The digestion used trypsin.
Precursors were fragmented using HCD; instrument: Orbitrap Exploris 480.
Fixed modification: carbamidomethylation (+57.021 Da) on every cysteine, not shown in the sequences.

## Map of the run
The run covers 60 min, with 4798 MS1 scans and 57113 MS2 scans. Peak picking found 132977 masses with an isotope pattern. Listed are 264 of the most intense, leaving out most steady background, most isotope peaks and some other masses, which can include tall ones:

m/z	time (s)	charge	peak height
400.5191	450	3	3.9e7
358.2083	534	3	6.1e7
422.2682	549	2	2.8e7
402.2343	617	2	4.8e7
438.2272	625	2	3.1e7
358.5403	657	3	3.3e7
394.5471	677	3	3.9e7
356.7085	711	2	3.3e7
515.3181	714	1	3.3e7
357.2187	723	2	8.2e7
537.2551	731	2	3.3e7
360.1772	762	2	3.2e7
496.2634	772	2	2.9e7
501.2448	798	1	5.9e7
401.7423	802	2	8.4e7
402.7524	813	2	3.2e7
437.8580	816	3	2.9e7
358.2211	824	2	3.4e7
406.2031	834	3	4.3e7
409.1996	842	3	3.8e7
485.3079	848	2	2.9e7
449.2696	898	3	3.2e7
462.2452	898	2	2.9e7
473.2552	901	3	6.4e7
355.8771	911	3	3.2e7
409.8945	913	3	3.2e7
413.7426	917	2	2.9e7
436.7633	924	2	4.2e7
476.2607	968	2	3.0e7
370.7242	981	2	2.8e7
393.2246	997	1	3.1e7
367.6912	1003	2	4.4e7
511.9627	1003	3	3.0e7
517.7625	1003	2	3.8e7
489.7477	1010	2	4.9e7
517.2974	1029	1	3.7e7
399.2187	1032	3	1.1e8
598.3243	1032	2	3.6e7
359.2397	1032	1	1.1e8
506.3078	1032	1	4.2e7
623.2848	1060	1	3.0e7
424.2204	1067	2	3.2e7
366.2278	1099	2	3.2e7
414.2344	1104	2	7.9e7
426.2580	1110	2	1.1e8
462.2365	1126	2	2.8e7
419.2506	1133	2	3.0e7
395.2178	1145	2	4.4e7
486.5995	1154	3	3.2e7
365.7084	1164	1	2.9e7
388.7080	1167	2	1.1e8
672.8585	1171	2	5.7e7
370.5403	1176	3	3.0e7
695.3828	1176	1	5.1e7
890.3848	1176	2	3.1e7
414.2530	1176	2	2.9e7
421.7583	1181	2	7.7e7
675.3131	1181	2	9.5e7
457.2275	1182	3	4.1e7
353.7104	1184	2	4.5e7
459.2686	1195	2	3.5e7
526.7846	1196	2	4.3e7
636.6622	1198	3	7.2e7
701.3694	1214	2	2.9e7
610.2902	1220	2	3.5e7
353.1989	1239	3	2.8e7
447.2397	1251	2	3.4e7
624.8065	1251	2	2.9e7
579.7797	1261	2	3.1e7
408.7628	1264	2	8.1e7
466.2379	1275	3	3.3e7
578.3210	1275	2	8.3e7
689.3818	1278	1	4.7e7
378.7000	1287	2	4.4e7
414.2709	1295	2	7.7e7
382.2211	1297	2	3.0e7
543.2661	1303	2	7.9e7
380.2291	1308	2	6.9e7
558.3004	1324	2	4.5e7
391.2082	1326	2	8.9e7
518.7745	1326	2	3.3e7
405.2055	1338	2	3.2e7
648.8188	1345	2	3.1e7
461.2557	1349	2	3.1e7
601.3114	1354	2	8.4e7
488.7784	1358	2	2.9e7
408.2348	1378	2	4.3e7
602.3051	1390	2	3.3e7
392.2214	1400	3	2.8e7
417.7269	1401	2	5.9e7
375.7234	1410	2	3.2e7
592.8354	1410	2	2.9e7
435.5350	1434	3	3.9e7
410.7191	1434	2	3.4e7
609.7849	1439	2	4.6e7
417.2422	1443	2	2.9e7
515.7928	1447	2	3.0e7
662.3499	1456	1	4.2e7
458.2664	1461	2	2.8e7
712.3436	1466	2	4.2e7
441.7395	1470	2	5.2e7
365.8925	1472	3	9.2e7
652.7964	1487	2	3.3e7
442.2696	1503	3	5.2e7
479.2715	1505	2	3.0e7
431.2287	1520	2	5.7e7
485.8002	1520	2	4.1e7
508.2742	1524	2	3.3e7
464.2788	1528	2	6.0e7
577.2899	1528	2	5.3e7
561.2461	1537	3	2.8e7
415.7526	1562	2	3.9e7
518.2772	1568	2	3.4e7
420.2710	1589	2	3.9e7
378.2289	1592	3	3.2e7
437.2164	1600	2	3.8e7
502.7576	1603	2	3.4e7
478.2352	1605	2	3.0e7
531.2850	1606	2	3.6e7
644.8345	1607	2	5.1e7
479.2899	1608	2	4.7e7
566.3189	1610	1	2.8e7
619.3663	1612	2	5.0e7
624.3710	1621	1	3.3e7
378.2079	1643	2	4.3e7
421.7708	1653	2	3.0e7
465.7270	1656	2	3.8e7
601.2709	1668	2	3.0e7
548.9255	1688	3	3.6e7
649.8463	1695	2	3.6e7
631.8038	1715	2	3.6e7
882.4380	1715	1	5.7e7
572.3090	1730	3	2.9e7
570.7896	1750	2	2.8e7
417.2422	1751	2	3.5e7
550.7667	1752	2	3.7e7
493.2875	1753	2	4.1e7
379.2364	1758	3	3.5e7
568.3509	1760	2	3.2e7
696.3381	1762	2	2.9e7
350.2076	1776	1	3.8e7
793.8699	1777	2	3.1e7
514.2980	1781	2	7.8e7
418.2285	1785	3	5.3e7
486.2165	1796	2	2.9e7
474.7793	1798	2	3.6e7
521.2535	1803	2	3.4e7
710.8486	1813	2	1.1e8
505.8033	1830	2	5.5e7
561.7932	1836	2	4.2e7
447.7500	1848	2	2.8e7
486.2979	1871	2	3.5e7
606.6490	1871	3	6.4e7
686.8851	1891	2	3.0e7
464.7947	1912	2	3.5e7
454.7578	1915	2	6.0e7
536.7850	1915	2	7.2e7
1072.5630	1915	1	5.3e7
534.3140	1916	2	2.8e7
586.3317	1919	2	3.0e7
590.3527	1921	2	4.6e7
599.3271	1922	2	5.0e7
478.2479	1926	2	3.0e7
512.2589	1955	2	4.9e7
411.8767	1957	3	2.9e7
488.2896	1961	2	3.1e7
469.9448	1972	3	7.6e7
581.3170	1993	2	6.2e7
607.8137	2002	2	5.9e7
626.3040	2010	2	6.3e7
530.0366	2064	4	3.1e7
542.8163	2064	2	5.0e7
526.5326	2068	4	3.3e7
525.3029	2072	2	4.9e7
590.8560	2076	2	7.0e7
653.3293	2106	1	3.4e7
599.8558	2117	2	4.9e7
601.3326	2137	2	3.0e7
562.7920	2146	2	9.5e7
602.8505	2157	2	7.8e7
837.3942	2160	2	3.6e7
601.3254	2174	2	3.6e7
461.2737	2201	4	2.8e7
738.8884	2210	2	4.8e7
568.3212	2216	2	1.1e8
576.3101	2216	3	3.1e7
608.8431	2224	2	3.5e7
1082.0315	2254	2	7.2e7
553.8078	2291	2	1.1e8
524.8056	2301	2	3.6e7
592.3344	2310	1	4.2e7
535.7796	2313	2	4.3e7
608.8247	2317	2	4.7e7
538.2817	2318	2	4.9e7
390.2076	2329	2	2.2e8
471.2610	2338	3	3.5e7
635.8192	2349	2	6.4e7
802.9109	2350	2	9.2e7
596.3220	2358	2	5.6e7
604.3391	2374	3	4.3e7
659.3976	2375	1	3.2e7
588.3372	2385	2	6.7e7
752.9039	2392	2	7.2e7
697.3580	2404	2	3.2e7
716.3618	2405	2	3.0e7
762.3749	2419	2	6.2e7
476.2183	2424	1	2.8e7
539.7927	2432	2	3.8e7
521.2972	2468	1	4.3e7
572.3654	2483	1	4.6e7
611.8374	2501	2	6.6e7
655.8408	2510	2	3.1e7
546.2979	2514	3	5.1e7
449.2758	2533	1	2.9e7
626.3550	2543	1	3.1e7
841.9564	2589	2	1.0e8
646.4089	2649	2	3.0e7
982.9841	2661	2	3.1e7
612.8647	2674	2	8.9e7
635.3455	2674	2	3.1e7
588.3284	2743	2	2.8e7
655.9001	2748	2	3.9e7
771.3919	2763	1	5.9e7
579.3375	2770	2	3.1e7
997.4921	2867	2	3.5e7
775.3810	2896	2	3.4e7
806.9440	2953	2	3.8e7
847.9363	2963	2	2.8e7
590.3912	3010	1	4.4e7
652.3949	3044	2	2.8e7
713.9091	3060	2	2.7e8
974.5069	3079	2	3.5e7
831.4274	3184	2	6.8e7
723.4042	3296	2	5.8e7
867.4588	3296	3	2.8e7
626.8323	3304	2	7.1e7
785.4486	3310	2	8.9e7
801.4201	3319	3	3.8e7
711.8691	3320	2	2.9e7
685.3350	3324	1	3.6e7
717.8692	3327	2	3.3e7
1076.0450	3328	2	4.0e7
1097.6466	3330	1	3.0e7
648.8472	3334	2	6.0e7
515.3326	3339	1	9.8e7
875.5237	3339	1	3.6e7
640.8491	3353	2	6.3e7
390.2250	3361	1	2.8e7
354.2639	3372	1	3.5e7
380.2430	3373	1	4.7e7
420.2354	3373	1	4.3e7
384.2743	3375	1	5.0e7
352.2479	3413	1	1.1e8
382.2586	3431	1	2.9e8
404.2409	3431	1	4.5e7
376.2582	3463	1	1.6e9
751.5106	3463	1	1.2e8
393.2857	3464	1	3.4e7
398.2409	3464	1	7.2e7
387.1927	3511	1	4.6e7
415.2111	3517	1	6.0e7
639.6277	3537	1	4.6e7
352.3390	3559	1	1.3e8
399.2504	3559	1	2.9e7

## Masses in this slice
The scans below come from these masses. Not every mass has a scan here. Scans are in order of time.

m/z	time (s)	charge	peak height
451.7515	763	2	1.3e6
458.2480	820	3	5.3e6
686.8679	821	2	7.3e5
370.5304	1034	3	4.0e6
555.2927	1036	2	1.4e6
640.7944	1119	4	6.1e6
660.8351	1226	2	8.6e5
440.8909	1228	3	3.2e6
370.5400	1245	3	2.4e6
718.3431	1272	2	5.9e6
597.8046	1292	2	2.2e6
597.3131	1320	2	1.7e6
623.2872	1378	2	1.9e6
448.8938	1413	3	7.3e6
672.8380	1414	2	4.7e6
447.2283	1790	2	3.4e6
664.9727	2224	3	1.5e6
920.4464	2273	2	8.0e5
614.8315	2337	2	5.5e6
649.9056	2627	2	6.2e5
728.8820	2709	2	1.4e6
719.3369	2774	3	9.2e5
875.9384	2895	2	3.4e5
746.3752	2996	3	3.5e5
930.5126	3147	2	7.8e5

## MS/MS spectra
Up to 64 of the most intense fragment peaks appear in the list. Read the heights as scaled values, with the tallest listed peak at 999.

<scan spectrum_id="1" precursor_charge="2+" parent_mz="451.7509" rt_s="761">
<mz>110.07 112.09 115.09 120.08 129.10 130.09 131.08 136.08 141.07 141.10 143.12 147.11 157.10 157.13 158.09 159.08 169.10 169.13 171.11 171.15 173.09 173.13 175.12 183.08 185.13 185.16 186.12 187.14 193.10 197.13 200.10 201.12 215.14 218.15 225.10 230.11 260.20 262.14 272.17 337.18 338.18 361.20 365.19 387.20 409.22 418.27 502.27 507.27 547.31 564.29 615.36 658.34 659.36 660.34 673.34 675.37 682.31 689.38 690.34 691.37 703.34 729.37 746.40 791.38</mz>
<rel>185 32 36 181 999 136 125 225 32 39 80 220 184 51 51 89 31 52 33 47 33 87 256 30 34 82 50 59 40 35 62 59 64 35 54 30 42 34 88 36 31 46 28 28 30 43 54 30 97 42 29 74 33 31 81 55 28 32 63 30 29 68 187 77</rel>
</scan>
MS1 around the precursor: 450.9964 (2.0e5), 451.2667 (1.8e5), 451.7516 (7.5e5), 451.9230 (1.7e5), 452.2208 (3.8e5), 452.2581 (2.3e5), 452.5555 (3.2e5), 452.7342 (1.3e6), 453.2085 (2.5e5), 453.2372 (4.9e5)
Assigned peaks: a2 = 129.10, y1 = 147.11, y7 = 746.40, b2 = 157.10, y1-NH3 = 130.09, int. SA-CO = 131.08, y5 = 547.31, int. SA = 159.08, int. VA-CO = 143.12, y6-NH3 = 658.34, int. AQ = 200.10, y4-NH3^2 = 201.12, y6 = 675.37, int. AL-CO = 157.13, y4 = 418.27, y2 = 260.20, int. AL = 185.13, int. VA = 171.11, int. SA-H2O = 141.07, y6^2 = 338.18, y7-NH3^2 = 365.19
Top hit: GVAQESALK, probability 0.99

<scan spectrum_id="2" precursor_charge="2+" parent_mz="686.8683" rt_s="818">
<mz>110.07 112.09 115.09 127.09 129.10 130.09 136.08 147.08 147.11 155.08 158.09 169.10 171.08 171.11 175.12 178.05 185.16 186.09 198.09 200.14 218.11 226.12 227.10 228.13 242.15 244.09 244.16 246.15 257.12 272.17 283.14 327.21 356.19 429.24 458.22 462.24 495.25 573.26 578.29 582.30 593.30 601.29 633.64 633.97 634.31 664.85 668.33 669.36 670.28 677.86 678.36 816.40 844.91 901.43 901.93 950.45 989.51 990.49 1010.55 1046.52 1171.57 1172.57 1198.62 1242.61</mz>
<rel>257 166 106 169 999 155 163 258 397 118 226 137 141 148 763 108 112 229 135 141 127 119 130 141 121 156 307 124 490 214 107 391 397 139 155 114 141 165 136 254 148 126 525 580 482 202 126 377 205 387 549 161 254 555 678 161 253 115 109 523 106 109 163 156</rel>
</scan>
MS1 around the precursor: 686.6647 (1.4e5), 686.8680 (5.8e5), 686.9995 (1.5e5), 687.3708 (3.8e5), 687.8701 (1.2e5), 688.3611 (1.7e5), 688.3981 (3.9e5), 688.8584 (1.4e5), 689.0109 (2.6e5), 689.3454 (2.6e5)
Assigned peaks: y1 = 175.12, precursor-NH3^2 = 678.36, y12 = 1046.52, b3 = 327.21, precursor-H2O^2 = 677.86, y11 = 989.51, y1-NH3 = 158.09, imm. R-NH3 = 112.09, b14 = 1198.62, y14-NH3 = 1242.61, b2 = 171.11, y13-NH3^2 = 593.30, y11^2 = 495.25, int. GLG = 228.13, y6 = 578.29, b12 = 1010.55
Top hit: IGRGPGSGLGGTSTR, probability 0.90

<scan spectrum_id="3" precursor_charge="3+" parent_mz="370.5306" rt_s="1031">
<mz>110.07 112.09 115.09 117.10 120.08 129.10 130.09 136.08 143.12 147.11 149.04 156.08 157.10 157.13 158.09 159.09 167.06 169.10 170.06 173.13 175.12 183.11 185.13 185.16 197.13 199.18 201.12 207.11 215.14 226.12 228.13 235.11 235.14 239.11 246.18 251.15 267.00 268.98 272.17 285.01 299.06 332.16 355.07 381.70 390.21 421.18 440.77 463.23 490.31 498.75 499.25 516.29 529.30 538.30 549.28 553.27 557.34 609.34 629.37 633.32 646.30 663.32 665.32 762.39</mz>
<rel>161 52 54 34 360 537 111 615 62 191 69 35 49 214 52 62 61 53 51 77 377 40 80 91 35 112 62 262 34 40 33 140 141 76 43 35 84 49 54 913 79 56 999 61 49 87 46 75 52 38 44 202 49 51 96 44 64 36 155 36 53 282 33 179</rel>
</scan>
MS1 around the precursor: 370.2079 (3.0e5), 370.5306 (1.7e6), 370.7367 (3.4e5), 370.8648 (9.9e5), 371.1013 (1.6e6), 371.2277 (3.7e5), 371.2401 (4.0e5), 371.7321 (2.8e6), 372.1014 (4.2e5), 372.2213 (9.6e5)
Assigned peaks: imm. Y = 136.08, y1 = 175.12, y5 = 663.32, a2 = 157.13, y6 = 762.39, y4 = 549.28, y3 = 421.18, b2 = 185.13, y7^2 = 463.23, y6^2 = 381.70, y5^2 = 332.16, y5-NH3 = 646.30, imm. R-NH3 = 112.09, y1-NH3 = 158.09, y8^2 iso1 = 499.25, y8^2 = 498.75
Top hit: IAYVNKMDR, probability 0.99

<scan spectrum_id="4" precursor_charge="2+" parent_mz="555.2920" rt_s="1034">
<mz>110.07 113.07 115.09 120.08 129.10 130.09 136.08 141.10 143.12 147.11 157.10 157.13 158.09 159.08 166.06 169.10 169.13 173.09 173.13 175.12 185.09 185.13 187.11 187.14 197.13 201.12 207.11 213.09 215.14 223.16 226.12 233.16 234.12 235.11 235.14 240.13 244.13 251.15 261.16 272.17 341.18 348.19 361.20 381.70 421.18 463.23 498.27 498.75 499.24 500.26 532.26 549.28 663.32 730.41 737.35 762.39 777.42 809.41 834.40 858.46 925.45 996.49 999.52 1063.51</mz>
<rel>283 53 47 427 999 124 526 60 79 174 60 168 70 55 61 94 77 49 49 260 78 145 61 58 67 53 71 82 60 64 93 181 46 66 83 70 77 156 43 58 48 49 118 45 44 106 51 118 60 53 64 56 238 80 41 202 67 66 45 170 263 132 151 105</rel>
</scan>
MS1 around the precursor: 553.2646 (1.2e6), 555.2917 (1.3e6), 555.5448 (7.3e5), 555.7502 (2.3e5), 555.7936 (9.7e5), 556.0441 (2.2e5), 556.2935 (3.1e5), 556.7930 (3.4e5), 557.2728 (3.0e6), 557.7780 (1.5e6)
The same neutral mass as scan 3, in a different charge state and at about the same time. Recurring here: scan 3's y1, y3, y4, y5, y6, y6^2, y7^2 and y8^2.
Assigned peaks: imm. Y = 136.08, y7 = 925.45, y1 = 175.12, y5 = 663.32, y6 = 762.39, a2 = 157.13, b2 = 185.13, y8 = 996.49, y8^2 = 498.75, y7^2 = 463.23, y1-NH3 = 158.09, y4 = 549.28, b3 = 348.19, y6^2 = 381.70, y3 = 421.18
Top hit: IAYVNKMDR, probability 0.99

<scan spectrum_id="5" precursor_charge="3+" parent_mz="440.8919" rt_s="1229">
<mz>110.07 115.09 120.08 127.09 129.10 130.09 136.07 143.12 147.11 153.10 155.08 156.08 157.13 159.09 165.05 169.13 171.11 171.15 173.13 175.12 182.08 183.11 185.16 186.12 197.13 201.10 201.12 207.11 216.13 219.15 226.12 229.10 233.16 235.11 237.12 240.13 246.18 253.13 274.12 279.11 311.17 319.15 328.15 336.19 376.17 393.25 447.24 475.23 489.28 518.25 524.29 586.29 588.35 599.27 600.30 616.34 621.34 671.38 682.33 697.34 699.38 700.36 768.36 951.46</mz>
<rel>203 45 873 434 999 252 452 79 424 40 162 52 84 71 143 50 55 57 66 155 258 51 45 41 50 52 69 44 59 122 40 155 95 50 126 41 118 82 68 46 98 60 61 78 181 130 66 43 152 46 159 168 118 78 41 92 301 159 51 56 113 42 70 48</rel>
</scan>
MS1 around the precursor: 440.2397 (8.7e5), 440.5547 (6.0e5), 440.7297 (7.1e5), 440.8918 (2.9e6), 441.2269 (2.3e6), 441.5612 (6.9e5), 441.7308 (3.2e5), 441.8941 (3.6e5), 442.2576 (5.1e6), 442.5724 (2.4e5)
Assigned peaks: y1-H2O = 129.10, imm. F = 120.08, a2 = 127.09, y1 = 147.11, y5 = 621.34, y1-NH3 = 130.09, int. PMF = 376.17, b2 = 155.08, y4 = 524.29, y3 = 393.25, y2 = 246.18, y5^2 = 311.17, b6 = 599.27, y3^2 = 197.13, y8 = 951.46, int. PMFV = 475.23
Top hit: GPSKDNTPMFVK, probability 0.99

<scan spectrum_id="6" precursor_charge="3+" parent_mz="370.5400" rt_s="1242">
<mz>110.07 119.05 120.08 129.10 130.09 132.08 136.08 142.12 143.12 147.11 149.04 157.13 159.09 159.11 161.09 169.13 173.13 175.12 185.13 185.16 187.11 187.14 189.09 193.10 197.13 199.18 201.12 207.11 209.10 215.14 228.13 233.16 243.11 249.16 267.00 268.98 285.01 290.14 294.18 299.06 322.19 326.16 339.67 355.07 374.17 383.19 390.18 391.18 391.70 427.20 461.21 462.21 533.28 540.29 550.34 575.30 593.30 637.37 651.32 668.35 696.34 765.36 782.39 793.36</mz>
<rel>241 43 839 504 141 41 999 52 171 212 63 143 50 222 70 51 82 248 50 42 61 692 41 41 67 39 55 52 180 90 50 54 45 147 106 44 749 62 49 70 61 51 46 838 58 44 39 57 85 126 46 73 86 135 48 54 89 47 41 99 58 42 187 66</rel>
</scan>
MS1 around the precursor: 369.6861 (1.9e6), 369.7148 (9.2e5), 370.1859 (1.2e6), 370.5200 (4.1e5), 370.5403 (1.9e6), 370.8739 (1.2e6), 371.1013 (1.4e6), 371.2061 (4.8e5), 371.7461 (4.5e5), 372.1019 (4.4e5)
Assigned peaks: a2 = 187.14, y1 = 175.12, imm. H = 110.07, y6 = 782.39, y4 = 540.29, y3 = 427.20, y5 = 668.35, b2 = 215.14, y6^2 = 391.70, b2-H2O = 197.13, y2 = 290.14, y5-NH3^2 = 326.16, y6-NH3^2 = 383.19, y6-NH3 = 765.36, y5-NH3 = 651.32
Top hit: TIINQLHDR, probability 0.99

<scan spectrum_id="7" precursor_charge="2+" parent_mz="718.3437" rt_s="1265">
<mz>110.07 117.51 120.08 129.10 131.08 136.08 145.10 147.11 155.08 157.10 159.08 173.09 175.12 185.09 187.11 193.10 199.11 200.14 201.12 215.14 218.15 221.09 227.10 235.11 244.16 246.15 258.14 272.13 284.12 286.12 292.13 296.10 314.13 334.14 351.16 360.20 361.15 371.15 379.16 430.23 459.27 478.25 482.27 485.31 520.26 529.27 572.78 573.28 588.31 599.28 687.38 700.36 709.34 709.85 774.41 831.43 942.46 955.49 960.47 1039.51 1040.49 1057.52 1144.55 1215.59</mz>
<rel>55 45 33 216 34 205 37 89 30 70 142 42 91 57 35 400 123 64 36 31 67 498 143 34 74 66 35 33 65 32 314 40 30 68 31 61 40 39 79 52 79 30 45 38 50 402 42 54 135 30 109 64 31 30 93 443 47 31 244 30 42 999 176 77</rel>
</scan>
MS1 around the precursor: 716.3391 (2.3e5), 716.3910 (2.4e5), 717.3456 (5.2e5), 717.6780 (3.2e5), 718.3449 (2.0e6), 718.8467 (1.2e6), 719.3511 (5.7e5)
Assigned peaks: y10 = 1057.52, b2 = 221.09, y8 = 831.43, y10^2 = 529.27, a2 = 193.10, b3 = 292.13, y9 = 960.47, imm. Y = 136.08, y11 = 1144.55, int. PE = 227.10, int. AS = 159.08, y5 = 588.31, int. PE-CO = 199.11, y6 = 687.38, y7 = 774.41, y1 = 175.12, b4 = 379.16, y4 = 459.27, y12 = 1215.59, int. SP-CO = 157.10, y2 = 246.15, int. PEG = 284.12, y3 = 360.20, int. SP = 185.09, y11^2 iso1 = 573.28, y10-H2O^2 = 520.26, y9-H2O = 942.46, y10-NH3 = 1040.49, y11^2 = 572.78, b4-H2O = 361.15, int. SV = 187.11, int. AS-CO = 131.08, a4 = 351.16, precursor-H2O^2 = 709.34, int. SPE = 314.13, y10-H2O = 1039.51
Top hit: GYASPEGSVEVNAR, probability 0.99

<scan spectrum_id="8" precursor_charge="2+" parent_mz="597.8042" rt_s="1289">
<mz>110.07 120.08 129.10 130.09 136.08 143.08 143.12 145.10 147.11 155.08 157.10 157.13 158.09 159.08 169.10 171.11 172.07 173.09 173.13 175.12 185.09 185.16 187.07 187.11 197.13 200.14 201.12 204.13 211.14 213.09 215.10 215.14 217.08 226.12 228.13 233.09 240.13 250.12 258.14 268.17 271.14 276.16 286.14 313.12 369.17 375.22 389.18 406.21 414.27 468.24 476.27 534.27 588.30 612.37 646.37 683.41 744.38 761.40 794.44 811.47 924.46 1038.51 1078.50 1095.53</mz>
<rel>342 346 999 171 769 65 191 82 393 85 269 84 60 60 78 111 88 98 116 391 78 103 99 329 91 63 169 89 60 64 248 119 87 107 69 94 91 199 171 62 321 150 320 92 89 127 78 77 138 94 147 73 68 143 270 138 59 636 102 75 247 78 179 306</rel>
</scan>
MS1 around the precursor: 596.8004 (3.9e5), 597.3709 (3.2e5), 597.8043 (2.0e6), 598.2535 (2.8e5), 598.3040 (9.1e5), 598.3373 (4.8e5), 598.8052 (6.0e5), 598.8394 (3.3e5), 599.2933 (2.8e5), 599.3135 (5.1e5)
Assigned peaks: a2 = 129.10, imm. Y = 136.08, y7 = 761.40, y1 = 147.11, b3 = 271.14, int. N(deam)GL = 286.14, y10 = 1095.53, y6 = 646.37, b2 = 157.10, y8 = 924.46, int. GL-CO = 143.12, y10-NH3 = 1078.50, y1-NH3 = 130.09, y2-H2O = 258.14, int. TV = 201.12, y2 = 276.16, y4 = 476.27, y3 = 375.22, int. LT = 215.14, int. TV-CO = 173.13, int. GL = 171.11, int. LT-H2O = 197.13, int. GN = 172.07, y9 = 1038.51, y7-NH3 = 744.38
Top hit: VGNYN(deam)GLTVEK, probability 0.99

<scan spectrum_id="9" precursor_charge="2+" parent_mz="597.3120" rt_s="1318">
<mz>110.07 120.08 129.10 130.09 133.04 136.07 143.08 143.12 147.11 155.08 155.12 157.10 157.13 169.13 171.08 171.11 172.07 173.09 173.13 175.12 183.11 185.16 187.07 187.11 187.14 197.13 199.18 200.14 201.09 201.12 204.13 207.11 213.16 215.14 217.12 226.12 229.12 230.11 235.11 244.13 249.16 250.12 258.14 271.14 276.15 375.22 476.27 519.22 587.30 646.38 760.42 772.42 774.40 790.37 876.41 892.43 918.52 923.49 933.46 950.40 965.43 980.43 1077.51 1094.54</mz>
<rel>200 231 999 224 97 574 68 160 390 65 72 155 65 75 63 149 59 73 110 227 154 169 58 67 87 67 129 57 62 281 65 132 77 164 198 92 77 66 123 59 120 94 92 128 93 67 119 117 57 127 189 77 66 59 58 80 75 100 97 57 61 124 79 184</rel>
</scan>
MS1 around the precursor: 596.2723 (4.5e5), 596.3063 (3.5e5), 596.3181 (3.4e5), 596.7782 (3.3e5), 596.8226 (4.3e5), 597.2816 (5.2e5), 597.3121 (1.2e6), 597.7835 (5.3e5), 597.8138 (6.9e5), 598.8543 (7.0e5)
Relative to scan 8, this peptide measures about 0.98 Da lighter. Recurring here: scan 8's b2, b3, y1, y2, y3, y4 and y6. Shifted by that mass: scan 8's y7 to 760.42, y10 to 1094.54.
Assigned peaks: a2 = 129.10, imm. Y = 136.07, y1 = 147.11, int. TV = 201.12, y1-NH3 = 130.09, y7 = 760.42, y10 = 1094.54, int. LT = 215.14, int. GL-CO = 143.12, b2 = 157.10, int. TV-H2O = 183.11, int. GL = 171.11, b3 = 271.14, y6 = 646.38, y4 = 476.27, int. TV-CO = 173.13, y2 = 276.15, y2-H2O = 258.14, int. LT-CO = 187.14, y10-NH3 = 1077.51, int. VE = 229.12, int. LT-H2O = 197.13, y3 = 375.22, int. GN = 172.07
Top hit: VGNYNGLTVEK, probability 0.99

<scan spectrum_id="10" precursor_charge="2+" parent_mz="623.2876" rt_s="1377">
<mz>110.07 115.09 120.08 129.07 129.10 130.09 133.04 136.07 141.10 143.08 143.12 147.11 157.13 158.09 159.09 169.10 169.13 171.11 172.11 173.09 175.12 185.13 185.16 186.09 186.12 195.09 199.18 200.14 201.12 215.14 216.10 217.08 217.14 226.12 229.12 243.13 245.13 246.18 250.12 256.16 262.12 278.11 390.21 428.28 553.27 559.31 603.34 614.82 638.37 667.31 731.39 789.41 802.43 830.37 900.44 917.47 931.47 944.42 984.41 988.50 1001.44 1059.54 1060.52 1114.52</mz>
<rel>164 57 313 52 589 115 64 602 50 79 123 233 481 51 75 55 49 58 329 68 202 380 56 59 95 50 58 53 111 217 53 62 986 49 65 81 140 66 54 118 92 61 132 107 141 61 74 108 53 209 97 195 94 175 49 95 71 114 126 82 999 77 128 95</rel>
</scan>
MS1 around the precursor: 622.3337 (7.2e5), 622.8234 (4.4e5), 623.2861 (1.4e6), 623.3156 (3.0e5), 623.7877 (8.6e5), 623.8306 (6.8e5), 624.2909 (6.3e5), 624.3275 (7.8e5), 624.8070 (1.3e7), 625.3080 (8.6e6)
Assigned peaks: y9 = 1001.44, a2 = 217.14, imm. Y = 136.07, y6 = 667.31, y1 = 175.12, y7 = 830.37, y5 = 553.27, b2 = 245.13, y4 = 390.21, y9-NH3 = 984.41, y8 = 944.42, y10 = 1114.52, int. GTG = 216.10, y1-NH3 = 158.09
Top hit: MIGNYNYGTGR, probability 0.99

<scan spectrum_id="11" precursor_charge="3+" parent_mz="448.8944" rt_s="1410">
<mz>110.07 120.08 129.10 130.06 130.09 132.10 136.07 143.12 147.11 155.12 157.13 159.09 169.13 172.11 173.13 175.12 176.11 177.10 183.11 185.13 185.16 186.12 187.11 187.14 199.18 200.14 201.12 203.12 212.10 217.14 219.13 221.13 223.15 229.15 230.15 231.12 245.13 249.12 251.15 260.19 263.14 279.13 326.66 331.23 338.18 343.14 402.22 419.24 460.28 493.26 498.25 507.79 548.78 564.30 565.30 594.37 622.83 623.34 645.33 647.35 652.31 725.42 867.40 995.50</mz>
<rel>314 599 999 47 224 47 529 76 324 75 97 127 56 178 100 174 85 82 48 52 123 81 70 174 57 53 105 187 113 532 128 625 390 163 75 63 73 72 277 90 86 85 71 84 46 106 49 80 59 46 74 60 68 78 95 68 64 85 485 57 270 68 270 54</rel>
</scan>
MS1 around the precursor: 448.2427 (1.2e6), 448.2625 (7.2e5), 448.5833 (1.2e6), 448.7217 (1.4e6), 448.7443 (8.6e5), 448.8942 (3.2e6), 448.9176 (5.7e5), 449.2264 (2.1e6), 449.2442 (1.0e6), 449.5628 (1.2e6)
Assigned peaks: y1-H2O = 129.10, a2 = 221.13, imm. F = 120.08, imm. Y = 136.07, y1 = 147.11, y7 = 867.40, y1-NH3 = 130.09, y2 = 260.19, y5 = 623.34, y3 = 331.23, y8^2 = 498.25, b2 = 249.12, y9^2 = 548.78, y4 = 460.28, y8 = 995.50
Top hit: TFTKDEYEALK, probability 0.99

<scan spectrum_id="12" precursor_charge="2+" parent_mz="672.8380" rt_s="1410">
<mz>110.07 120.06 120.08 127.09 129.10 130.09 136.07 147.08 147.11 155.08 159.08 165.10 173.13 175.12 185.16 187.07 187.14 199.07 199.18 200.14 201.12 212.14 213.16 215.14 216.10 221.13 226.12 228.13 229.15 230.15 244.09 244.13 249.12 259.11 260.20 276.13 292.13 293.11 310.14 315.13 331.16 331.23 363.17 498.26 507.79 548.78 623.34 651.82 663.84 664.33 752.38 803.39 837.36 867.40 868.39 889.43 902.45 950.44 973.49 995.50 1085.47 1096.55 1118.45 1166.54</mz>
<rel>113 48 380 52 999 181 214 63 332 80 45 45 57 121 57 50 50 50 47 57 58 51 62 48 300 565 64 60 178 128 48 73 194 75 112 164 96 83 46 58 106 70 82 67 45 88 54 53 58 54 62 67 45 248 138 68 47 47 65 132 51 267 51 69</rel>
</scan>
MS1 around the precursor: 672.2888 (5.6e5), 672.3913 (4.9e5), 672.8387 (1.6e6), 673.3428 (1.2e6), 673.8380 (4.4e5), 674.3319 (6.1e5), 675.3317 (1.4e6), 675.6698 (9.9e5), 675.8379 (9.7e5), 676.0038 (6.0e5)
The same neutral mass as scan 11, in a different charge state and at about the same time. Recurring here: scan 11's y1, y2, y3, y5, y7, y8, y8^2 and y9^2.
Assigned peaks: y1-H2O = 129.10, a2 = 221.13, imm. F = 120.08, y1 = 147.11, y9 = 1096.55, y7 = 867.40, imm. Y = 136.07, b2 = 249.12, y1-NH3 = 130.09, y8 = 995.50, int. TK = 230.15, y2 = 260.20, y9^2 = 548.78, int. EY = 293.11, int. KD = 244.13, y3 = 331.23, y8^2 = 498.26, y6 = 752.38, y5 = 623.34, int. TK-H2O = 212.14, b9 = 1085.47
Top hit: TFTKDEYEALK, probability 0.99

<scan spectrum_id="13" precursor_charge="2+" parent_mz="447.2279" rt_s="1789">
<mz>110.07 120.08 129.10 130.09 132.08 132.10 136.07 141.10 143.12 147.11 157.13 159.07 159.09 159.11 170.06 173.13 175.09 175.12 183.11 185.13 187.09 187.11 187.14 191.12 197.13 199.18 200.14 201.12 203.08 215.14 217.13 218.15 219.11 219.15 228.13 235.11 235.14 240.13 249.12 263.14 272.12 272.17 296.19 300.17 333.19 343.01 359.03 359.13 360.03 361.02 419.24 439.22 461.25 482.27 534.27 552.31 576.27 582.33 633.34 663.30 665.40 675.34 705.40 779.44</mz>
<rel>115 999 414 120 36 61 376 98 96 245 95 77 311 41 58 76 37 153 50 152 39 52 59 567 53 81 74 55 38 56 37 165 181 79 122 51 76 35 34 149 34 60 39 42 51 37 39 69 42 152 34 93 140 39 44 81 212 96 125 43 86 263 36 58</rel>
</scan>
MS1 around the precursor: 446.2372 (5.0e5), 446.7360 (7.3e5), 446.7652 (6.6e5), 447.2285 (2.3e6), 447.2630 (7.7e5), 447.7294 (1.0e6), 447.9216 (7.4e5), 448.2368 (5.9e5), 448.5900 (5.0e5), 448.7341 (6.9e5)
Assigned peaks: imm. F = 120.08, a2 = 191.12, y1-H2O = 129.10, imm. W = 159.09, y6 = 675.34, y1 = 147.11, y5 = 576.27, b2 = 219.11, y2 = 218.15, y4 = 461.25, y1-NH3 = 130.09, y2-H2O = 200.14, int. DGW = 359.13, y2-NH3 = 201.12, b3-H2O = 300.17, int. VDG = 272.12
Top hit: AFVDGWAK, probability 0.99

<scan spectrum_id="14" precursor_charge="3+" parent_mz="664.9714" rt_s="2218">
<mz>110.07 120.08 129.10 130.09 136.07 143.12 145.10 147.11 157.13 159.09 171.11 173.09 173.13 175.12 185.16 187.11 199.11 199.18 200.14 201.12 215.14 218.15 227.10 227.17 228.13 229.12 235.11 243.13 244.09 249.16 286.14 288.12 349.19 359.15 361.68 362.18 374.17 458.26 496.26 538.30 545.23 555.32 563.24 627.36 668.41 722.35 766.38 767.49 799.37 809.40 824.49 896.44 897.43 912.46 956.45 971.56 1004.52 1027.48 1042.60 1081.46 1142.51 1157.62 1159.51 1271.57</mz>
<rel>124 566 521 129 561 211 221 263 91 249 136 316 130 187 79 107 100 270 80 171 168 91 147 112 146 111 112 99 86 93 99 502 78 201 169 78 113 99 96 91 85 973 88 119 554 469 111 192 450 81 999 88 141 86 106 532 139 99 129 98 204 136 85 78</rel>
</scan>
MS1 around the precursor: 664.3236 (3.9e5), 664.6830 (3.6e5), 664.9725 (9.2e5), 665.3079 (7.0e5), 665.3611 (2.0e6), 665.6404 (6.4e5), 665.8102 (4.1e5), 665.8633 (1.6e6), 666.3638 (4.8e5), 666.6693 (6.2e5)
Assigned peaks: imm. F = 120.08, y1-H2O = 129.10, y6 = 722.35, b7 = 799.37, y1 = 147.11, b10 = 1142.51, y2-NH3 = 201.12, y6^2 = 361.68, y1-NH3 = 130.09, int. PEF = 374.17, b4 = 458.26, b9 = 1027.48, y9 = 1081.46, y4 = 496.26, y2 = 218.15, b10-NH3^2 = 563.24, b8 = 912.46, y2-H2O = 200.14, y3 = 349.19, b11 = 1271.57
Top hit: MGIRPEDIDDEPEFMAK, probability 0.99

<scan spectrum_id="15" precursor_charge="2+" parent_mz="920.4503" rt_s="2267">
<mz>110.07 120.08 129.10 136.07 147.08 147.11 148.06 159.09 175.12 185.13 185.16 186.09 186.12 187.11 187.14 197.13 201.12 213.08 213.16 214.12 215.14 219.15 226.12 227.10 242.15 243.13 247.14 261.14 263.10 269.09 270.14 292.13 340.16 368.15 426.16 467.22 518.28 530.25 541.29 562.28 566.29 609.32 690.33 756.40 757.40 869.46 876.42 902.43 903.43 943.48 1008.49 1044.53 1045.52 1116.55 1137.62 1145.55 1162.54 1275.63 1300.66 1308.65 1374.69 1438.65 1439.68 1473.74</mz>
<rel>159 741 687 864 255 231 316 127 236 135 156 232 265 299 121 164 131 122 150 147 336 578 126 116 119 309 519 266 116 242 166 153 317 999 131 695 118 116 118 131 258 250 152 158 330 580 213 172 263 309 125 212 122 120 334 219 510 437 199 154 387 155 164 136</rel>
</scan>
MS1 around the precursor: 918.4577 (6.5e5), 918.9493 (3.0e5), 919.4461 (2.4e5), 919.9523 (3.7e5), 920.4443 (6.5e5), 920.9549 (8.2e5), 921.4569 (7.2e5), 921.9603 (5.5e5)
Assigned peaks: imm. Y = 136.07, imm. F = 120.08, y8 = 869.46, a2 = 219.15, b2 = 247.14, y11-H2O = 1137.62, y1 = 148.06, y2-H2O = 243.13, y2 = 261.14, int. PPATIE = 609.32, int. FYD = 426.16
Top hit: VFYDCTGKPPATIELE, probability 0.40

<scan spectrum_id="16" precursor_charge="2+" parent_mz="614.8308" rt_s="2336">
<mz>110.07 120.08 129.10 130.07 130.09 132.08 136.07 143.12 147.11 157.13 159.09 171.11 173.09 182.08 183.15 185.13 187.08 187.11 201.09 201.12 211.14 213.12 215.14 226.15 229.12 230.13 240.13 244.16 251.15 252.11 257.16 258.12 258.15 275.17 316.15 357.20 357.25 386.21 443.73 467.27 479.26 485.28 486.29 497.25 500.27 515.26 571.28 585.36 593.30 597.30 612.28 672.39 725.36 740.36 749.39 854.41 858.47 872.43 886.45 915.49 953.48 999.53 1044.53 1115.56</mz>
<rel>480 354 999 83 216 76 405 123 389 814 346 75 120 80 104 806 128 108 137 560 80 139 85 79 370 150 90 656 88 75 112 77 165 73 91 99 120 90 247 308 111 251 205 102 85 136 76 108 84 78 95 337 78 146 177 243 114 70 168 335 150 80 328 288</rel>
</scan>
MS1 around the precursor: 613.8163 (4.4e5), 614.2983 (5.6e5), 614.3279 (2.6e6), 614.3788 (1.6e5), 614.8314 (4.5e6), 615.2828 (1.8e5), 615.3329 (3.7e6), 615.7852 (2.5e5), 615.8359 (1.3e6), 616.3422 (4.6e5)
Assigned peaks: y1-H2O = 129.10, a2 = 157.13, b2 = 185.13, y2 = 244.16, int. VE-CO = 201.12, y1 = 147.11, int. VE = 229.12, imm. W = 159.09, y6 = 672.39, y8 = 915.49, y9 = 1044.53, y10 = 1115.56, b8-H2O = 854.41, y1-NH3 = 130.09, y4 = 486.29, int. AE = 201.09, int. AE-CO = 173.09, y3 = 357.25, y7 = 858.47, int. SV = 187.11, y5 = 585.36, int. LP-CO = 183.15, int. SVE = 316.15, int. LP = 211.14, y2-H2O = 226.15, b7-H2O = 725.36
Top hit: IAEGWSVELPK, probability 0.99

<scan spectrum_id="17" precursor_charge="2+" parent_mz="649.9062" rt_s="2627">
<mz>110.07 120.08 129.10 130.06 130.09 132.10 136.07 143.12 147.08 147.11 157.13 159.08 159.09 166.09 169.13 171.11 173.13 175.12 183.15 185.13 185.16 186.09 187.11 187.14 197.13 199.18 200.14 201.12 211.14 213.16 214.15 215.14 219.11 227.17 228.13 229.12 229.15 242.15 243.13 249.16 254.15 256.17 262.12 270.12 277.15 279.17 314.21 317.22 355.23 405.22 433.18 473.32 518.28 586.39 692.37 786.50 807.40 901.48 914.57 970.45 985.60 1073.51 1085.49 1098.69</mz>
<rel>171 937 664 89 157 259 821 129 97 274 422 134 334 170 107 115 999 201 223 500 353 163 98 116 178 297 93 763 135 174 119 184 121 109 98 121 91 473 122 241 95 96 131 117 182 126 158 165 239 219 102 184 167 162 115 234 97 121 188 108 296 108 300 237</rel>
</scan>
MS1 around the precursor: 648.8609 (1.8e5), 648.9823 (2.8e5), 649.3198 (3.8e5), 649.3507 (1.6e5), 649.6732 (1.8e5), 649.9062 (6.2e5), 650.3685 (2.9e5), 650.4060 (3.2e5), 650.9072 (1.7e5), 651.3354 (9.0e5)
Assigned peaks: a2 = 173.13, b2 = 201.12, y1-H2O = 129.10, y10 = 985.60, y1 = 147.11, y11 = 1098.69, y8 = 786.50, y9 = 914.57, y3 = 317.22, y6 = 586.39, b3 = 314.21, y1-NH3 = 130.09
Top hit: TVLAQSIIGVGLK, probability 0.99

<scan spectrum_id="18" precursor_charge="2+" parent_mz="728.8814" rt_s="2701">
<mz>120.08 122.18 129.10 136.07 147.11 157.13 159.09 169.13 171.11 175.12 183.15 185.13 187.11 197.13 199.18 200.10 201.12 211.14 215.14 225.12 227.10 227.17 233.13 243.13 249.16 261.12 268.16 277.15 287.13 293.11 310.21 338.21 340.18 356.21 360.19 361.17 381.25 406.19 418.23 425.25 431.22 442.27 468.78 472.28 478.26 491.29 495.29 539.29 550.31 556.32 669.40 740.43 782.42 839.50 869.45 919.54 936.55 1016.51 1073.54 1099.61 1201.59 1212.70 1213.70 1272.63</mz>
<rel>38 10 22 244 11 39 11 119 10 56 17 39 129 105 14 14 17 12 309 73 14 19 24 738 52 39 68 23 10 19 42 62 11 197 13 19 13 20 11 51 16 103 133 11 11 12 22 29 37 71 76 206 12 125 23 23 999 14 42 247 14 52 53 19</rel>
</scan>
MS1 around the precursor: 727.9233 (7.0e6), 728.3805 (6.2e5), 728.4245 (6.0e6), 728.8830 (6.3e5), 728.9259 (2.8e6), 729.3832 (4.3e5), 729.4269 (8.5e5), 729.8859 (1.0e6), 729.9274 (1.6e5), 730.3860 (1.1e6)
Assigned peaks: imm. Y = 136.07, y1 = 175.12, y9 = 1073.54, a2 = 157.13, b2 = 185.13, imm. F = 120.08, y7 = 869.45, y11 = 1272.63, y8 = 1016.51, y10 = 1201.59, y6 = 782.42, y4 = 472.28
Top hit: AIAQGFSFYSPIR, probability 0.90

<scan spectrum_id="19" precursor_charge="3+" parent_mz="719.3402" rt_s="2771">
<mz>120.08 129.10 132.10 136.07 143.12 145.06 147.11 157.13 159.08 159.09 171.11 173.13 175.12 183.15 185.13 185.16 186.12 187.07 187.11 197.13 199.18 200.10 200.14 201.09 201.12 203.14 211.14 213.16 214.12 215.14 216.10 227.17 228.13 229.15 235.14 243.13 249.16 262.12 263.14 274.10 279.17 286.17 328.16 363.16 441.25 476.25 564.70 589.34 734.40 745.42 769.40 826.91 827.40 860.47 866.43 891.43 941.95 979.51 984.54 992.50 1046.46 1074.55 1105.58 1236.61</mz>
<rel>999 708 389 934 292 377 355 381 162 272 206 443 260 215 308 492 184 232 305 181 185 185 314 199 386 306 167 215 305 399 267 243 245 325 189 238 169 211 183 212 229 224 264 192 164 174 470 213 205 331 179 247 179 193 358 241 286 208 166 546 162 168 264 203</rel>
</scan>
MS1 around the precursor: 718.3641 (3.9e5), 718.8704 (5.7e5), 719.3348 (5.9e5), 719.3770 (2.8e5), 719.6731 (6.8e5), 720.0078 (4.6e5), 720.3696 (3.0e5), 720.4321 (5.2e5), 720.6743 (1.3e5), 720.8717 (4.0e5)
Assigned peaks: y1-H2O = 129.10, b2 = 145.06, y1 = 147.11, y8 = 745.42, y19^2 = 941.95, y17^2 = 826.91, y18^2 = 891.43, b3 = 274.10, y16^2 = 769.40
Top hit: SGETEDATIADLAVGTAAGQIK + a calcium ion in place of two protons (+37.947 Da) (site open), probability 0.40

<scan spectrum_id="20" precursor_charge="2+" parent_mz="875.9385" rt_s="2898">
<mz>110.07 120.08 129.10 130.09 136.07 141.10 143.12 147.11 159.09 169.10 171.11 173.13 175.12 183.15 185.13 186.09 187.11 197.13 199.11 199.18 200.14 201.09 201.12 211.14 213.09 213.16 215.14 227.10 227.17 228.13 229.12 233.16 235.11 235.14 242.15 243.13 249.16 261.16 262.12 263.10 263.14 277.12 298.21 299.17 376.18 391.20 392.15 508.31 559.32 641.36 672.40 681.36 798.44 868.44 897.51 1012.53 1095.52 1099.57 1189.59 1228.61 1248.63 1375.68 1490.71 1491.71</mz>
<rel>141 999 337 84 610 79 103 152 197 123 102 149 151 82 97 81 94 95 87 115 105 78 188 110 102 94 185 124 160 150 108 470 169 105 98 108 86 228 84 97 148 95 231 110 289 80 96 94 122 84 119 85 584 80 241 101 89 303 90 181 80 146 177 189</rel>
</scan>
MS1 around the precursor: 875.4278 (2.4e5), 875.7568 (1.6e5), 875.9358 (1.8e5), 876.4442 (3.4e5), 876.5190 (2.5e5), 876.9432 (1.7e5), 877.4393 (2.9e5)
Assigned peaks: imm. F = 120.08, y7 = 798.44, a2 = 233.16, y10 = 1099.57, b3 = 376.18, y8 = 897.51, b2 = 261.16, y13 iso1 = 1491.71, y11 = 1228.61, y13 = 1490.71, y12 = 1375.68, y9 = 1012.53, int. DFE = 392.15, y2-H2O = 213.16, int. PNRAEL = 681.36
Top hit: FLDFESDVPNRAELV, probability 0.99

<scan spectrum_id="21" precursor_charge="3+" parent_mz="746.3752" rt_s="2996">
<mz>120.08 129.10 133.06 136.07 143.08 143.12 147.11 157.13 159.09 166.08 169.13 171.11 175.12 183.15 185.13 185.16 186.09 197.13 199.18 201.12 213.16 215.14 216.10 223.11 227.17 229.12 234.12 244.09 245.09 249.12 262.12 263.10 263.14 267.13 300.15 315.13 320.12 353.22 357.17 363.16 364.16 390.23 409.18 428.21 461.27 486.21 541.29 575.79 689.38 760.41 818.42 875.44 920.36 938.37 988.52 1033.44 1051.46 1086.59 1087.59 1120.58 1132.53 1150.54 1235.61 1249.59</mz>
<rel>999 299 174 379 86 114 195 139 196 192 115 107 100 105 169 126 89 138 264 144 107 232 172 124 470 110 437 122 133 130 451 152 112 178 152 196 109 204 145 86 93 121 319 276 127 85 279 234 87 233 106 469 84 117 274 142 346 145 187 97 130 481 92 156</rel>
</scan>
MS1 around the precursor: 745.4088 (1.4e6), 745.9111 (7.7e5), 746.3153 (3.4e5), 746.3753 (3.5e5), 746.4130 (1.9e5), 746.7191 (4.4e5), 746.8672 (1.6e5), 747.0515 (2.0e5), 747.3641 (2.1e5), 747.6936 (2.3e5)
Assigned peaks: b11 = 1150.54, y9 = 875.44, b10 = 1051.46, y1-H2O = 129.10, y10 = 988.52, y8 = 760.41, a2 = 215.14, y1 = 147.11, y11 = 1087.59, b12 = 1249.59, int. LDA = 300.15, b10-H2O = 1033.44, b11-H2O = 1132.53, y5 = 461.27, y4 = 390.23, b9 = 938.37, y7 = 689.38, b9-H2O = 920.36
Top hit: ELAAEGHDDLVVLDADLAAATK, probability 0.45; else ELAAEGHDDIVVLDADLAAATK, probability 0.45

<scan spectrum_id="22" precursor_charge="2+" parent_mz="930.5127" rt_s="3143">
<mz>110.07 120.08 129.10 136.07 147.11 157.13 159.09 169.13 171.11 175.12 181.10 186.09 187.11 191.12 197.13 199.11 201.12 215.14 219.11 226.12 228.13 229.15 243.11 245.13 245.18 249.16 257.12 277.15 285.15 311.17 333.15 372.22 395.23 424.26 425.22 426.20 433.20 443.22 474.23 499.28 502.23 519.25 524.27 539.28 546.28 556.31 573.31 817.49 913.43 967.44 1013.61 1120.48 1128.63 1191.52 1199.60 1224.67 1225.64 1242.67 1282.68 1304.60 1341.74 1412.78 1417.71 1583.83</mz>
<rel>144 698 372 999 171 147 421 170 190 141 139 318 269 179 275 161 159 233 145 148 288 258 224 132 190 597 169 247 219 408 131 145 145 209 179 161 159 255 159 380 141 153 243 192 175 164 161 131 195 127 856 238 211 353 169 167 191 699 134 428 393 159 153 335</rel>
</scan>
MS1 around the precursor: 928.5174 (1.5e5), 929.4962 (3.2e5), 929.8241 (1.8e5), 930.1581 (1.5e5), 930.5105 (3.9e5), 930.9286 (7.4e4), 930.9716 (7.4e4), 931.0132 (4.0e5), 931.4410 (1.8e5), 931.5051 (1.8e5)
Assigned peaks: imm. Y = 136.07, y9 = 1013.61, y11 = 1242.67, imm. F = 120.08, a2 = 249.16, y12 = 1341.74, y15 = 1583.83, b2 = 277.15, int. GNA = 243.11, int. LGN = 285.15, y10 = 1128.63, y11-NH3 = 1225.64, y2 = 245.18, b11 = 1199.60, y11-H2O = 1224.67, y10-NH3^2 = 556.31, int. VNDP = 426.20, y13 = 1412.78, b5 = 519.25, b5-NH3 = 502.23, y7 = 817.49
Top hit: YLGNAVNDPVRPFTAIL, probability 0.90

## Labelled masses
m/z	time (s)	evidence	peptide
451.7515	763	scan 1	GVAQESALK
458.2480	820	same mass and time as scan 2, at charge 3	IGRGPGSGLGGTSTR
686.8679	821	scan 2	IGRGPGSGLGGTSTR
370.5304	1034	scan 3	IAYVNKMDR
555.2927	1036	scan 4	IAYVNKMDR
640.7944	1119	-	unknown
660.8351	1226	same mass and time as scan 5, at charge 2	GPSKDNTPMFVK
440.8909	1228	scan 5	GPSKDNTPMFVK
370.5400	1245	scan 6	TIINQLHDR
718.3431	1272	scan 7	GYASPEGSVEVNAR
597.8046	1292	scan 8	VGNYN(deam)GLTVEK
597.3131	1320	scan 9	VGNYNGLTVEK
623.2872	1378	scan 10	MIGNYNYGTGR
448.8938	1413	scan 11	TFTKDEYEALK
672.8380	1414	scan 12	TFTKDEYEALK
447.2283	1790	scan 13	AFVDGWAK
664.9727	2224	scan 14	MGIRPEDIDDEPEFMAK
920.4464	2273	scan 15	VFYDCTGKPPATIELE (only a guess)
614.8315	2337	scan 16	IAEGWSVELPK
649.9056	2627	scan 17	TVLAQSIIGVGLK
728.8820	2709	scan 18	AIAQGFSFYSPIR
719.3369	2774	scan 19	SGETEDATIADLAVGTAAGQIK plus a calcium ion in place of two protons (+37.947 Da), site not determined (only a guess)
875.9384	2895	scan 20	FLDFESDVPNRAELV
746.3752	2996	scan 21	ELAAEGHDDLVVLDADLAAATK (I or L uncertain)
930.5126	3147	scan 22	YLGNAVNDPVRPFTAIL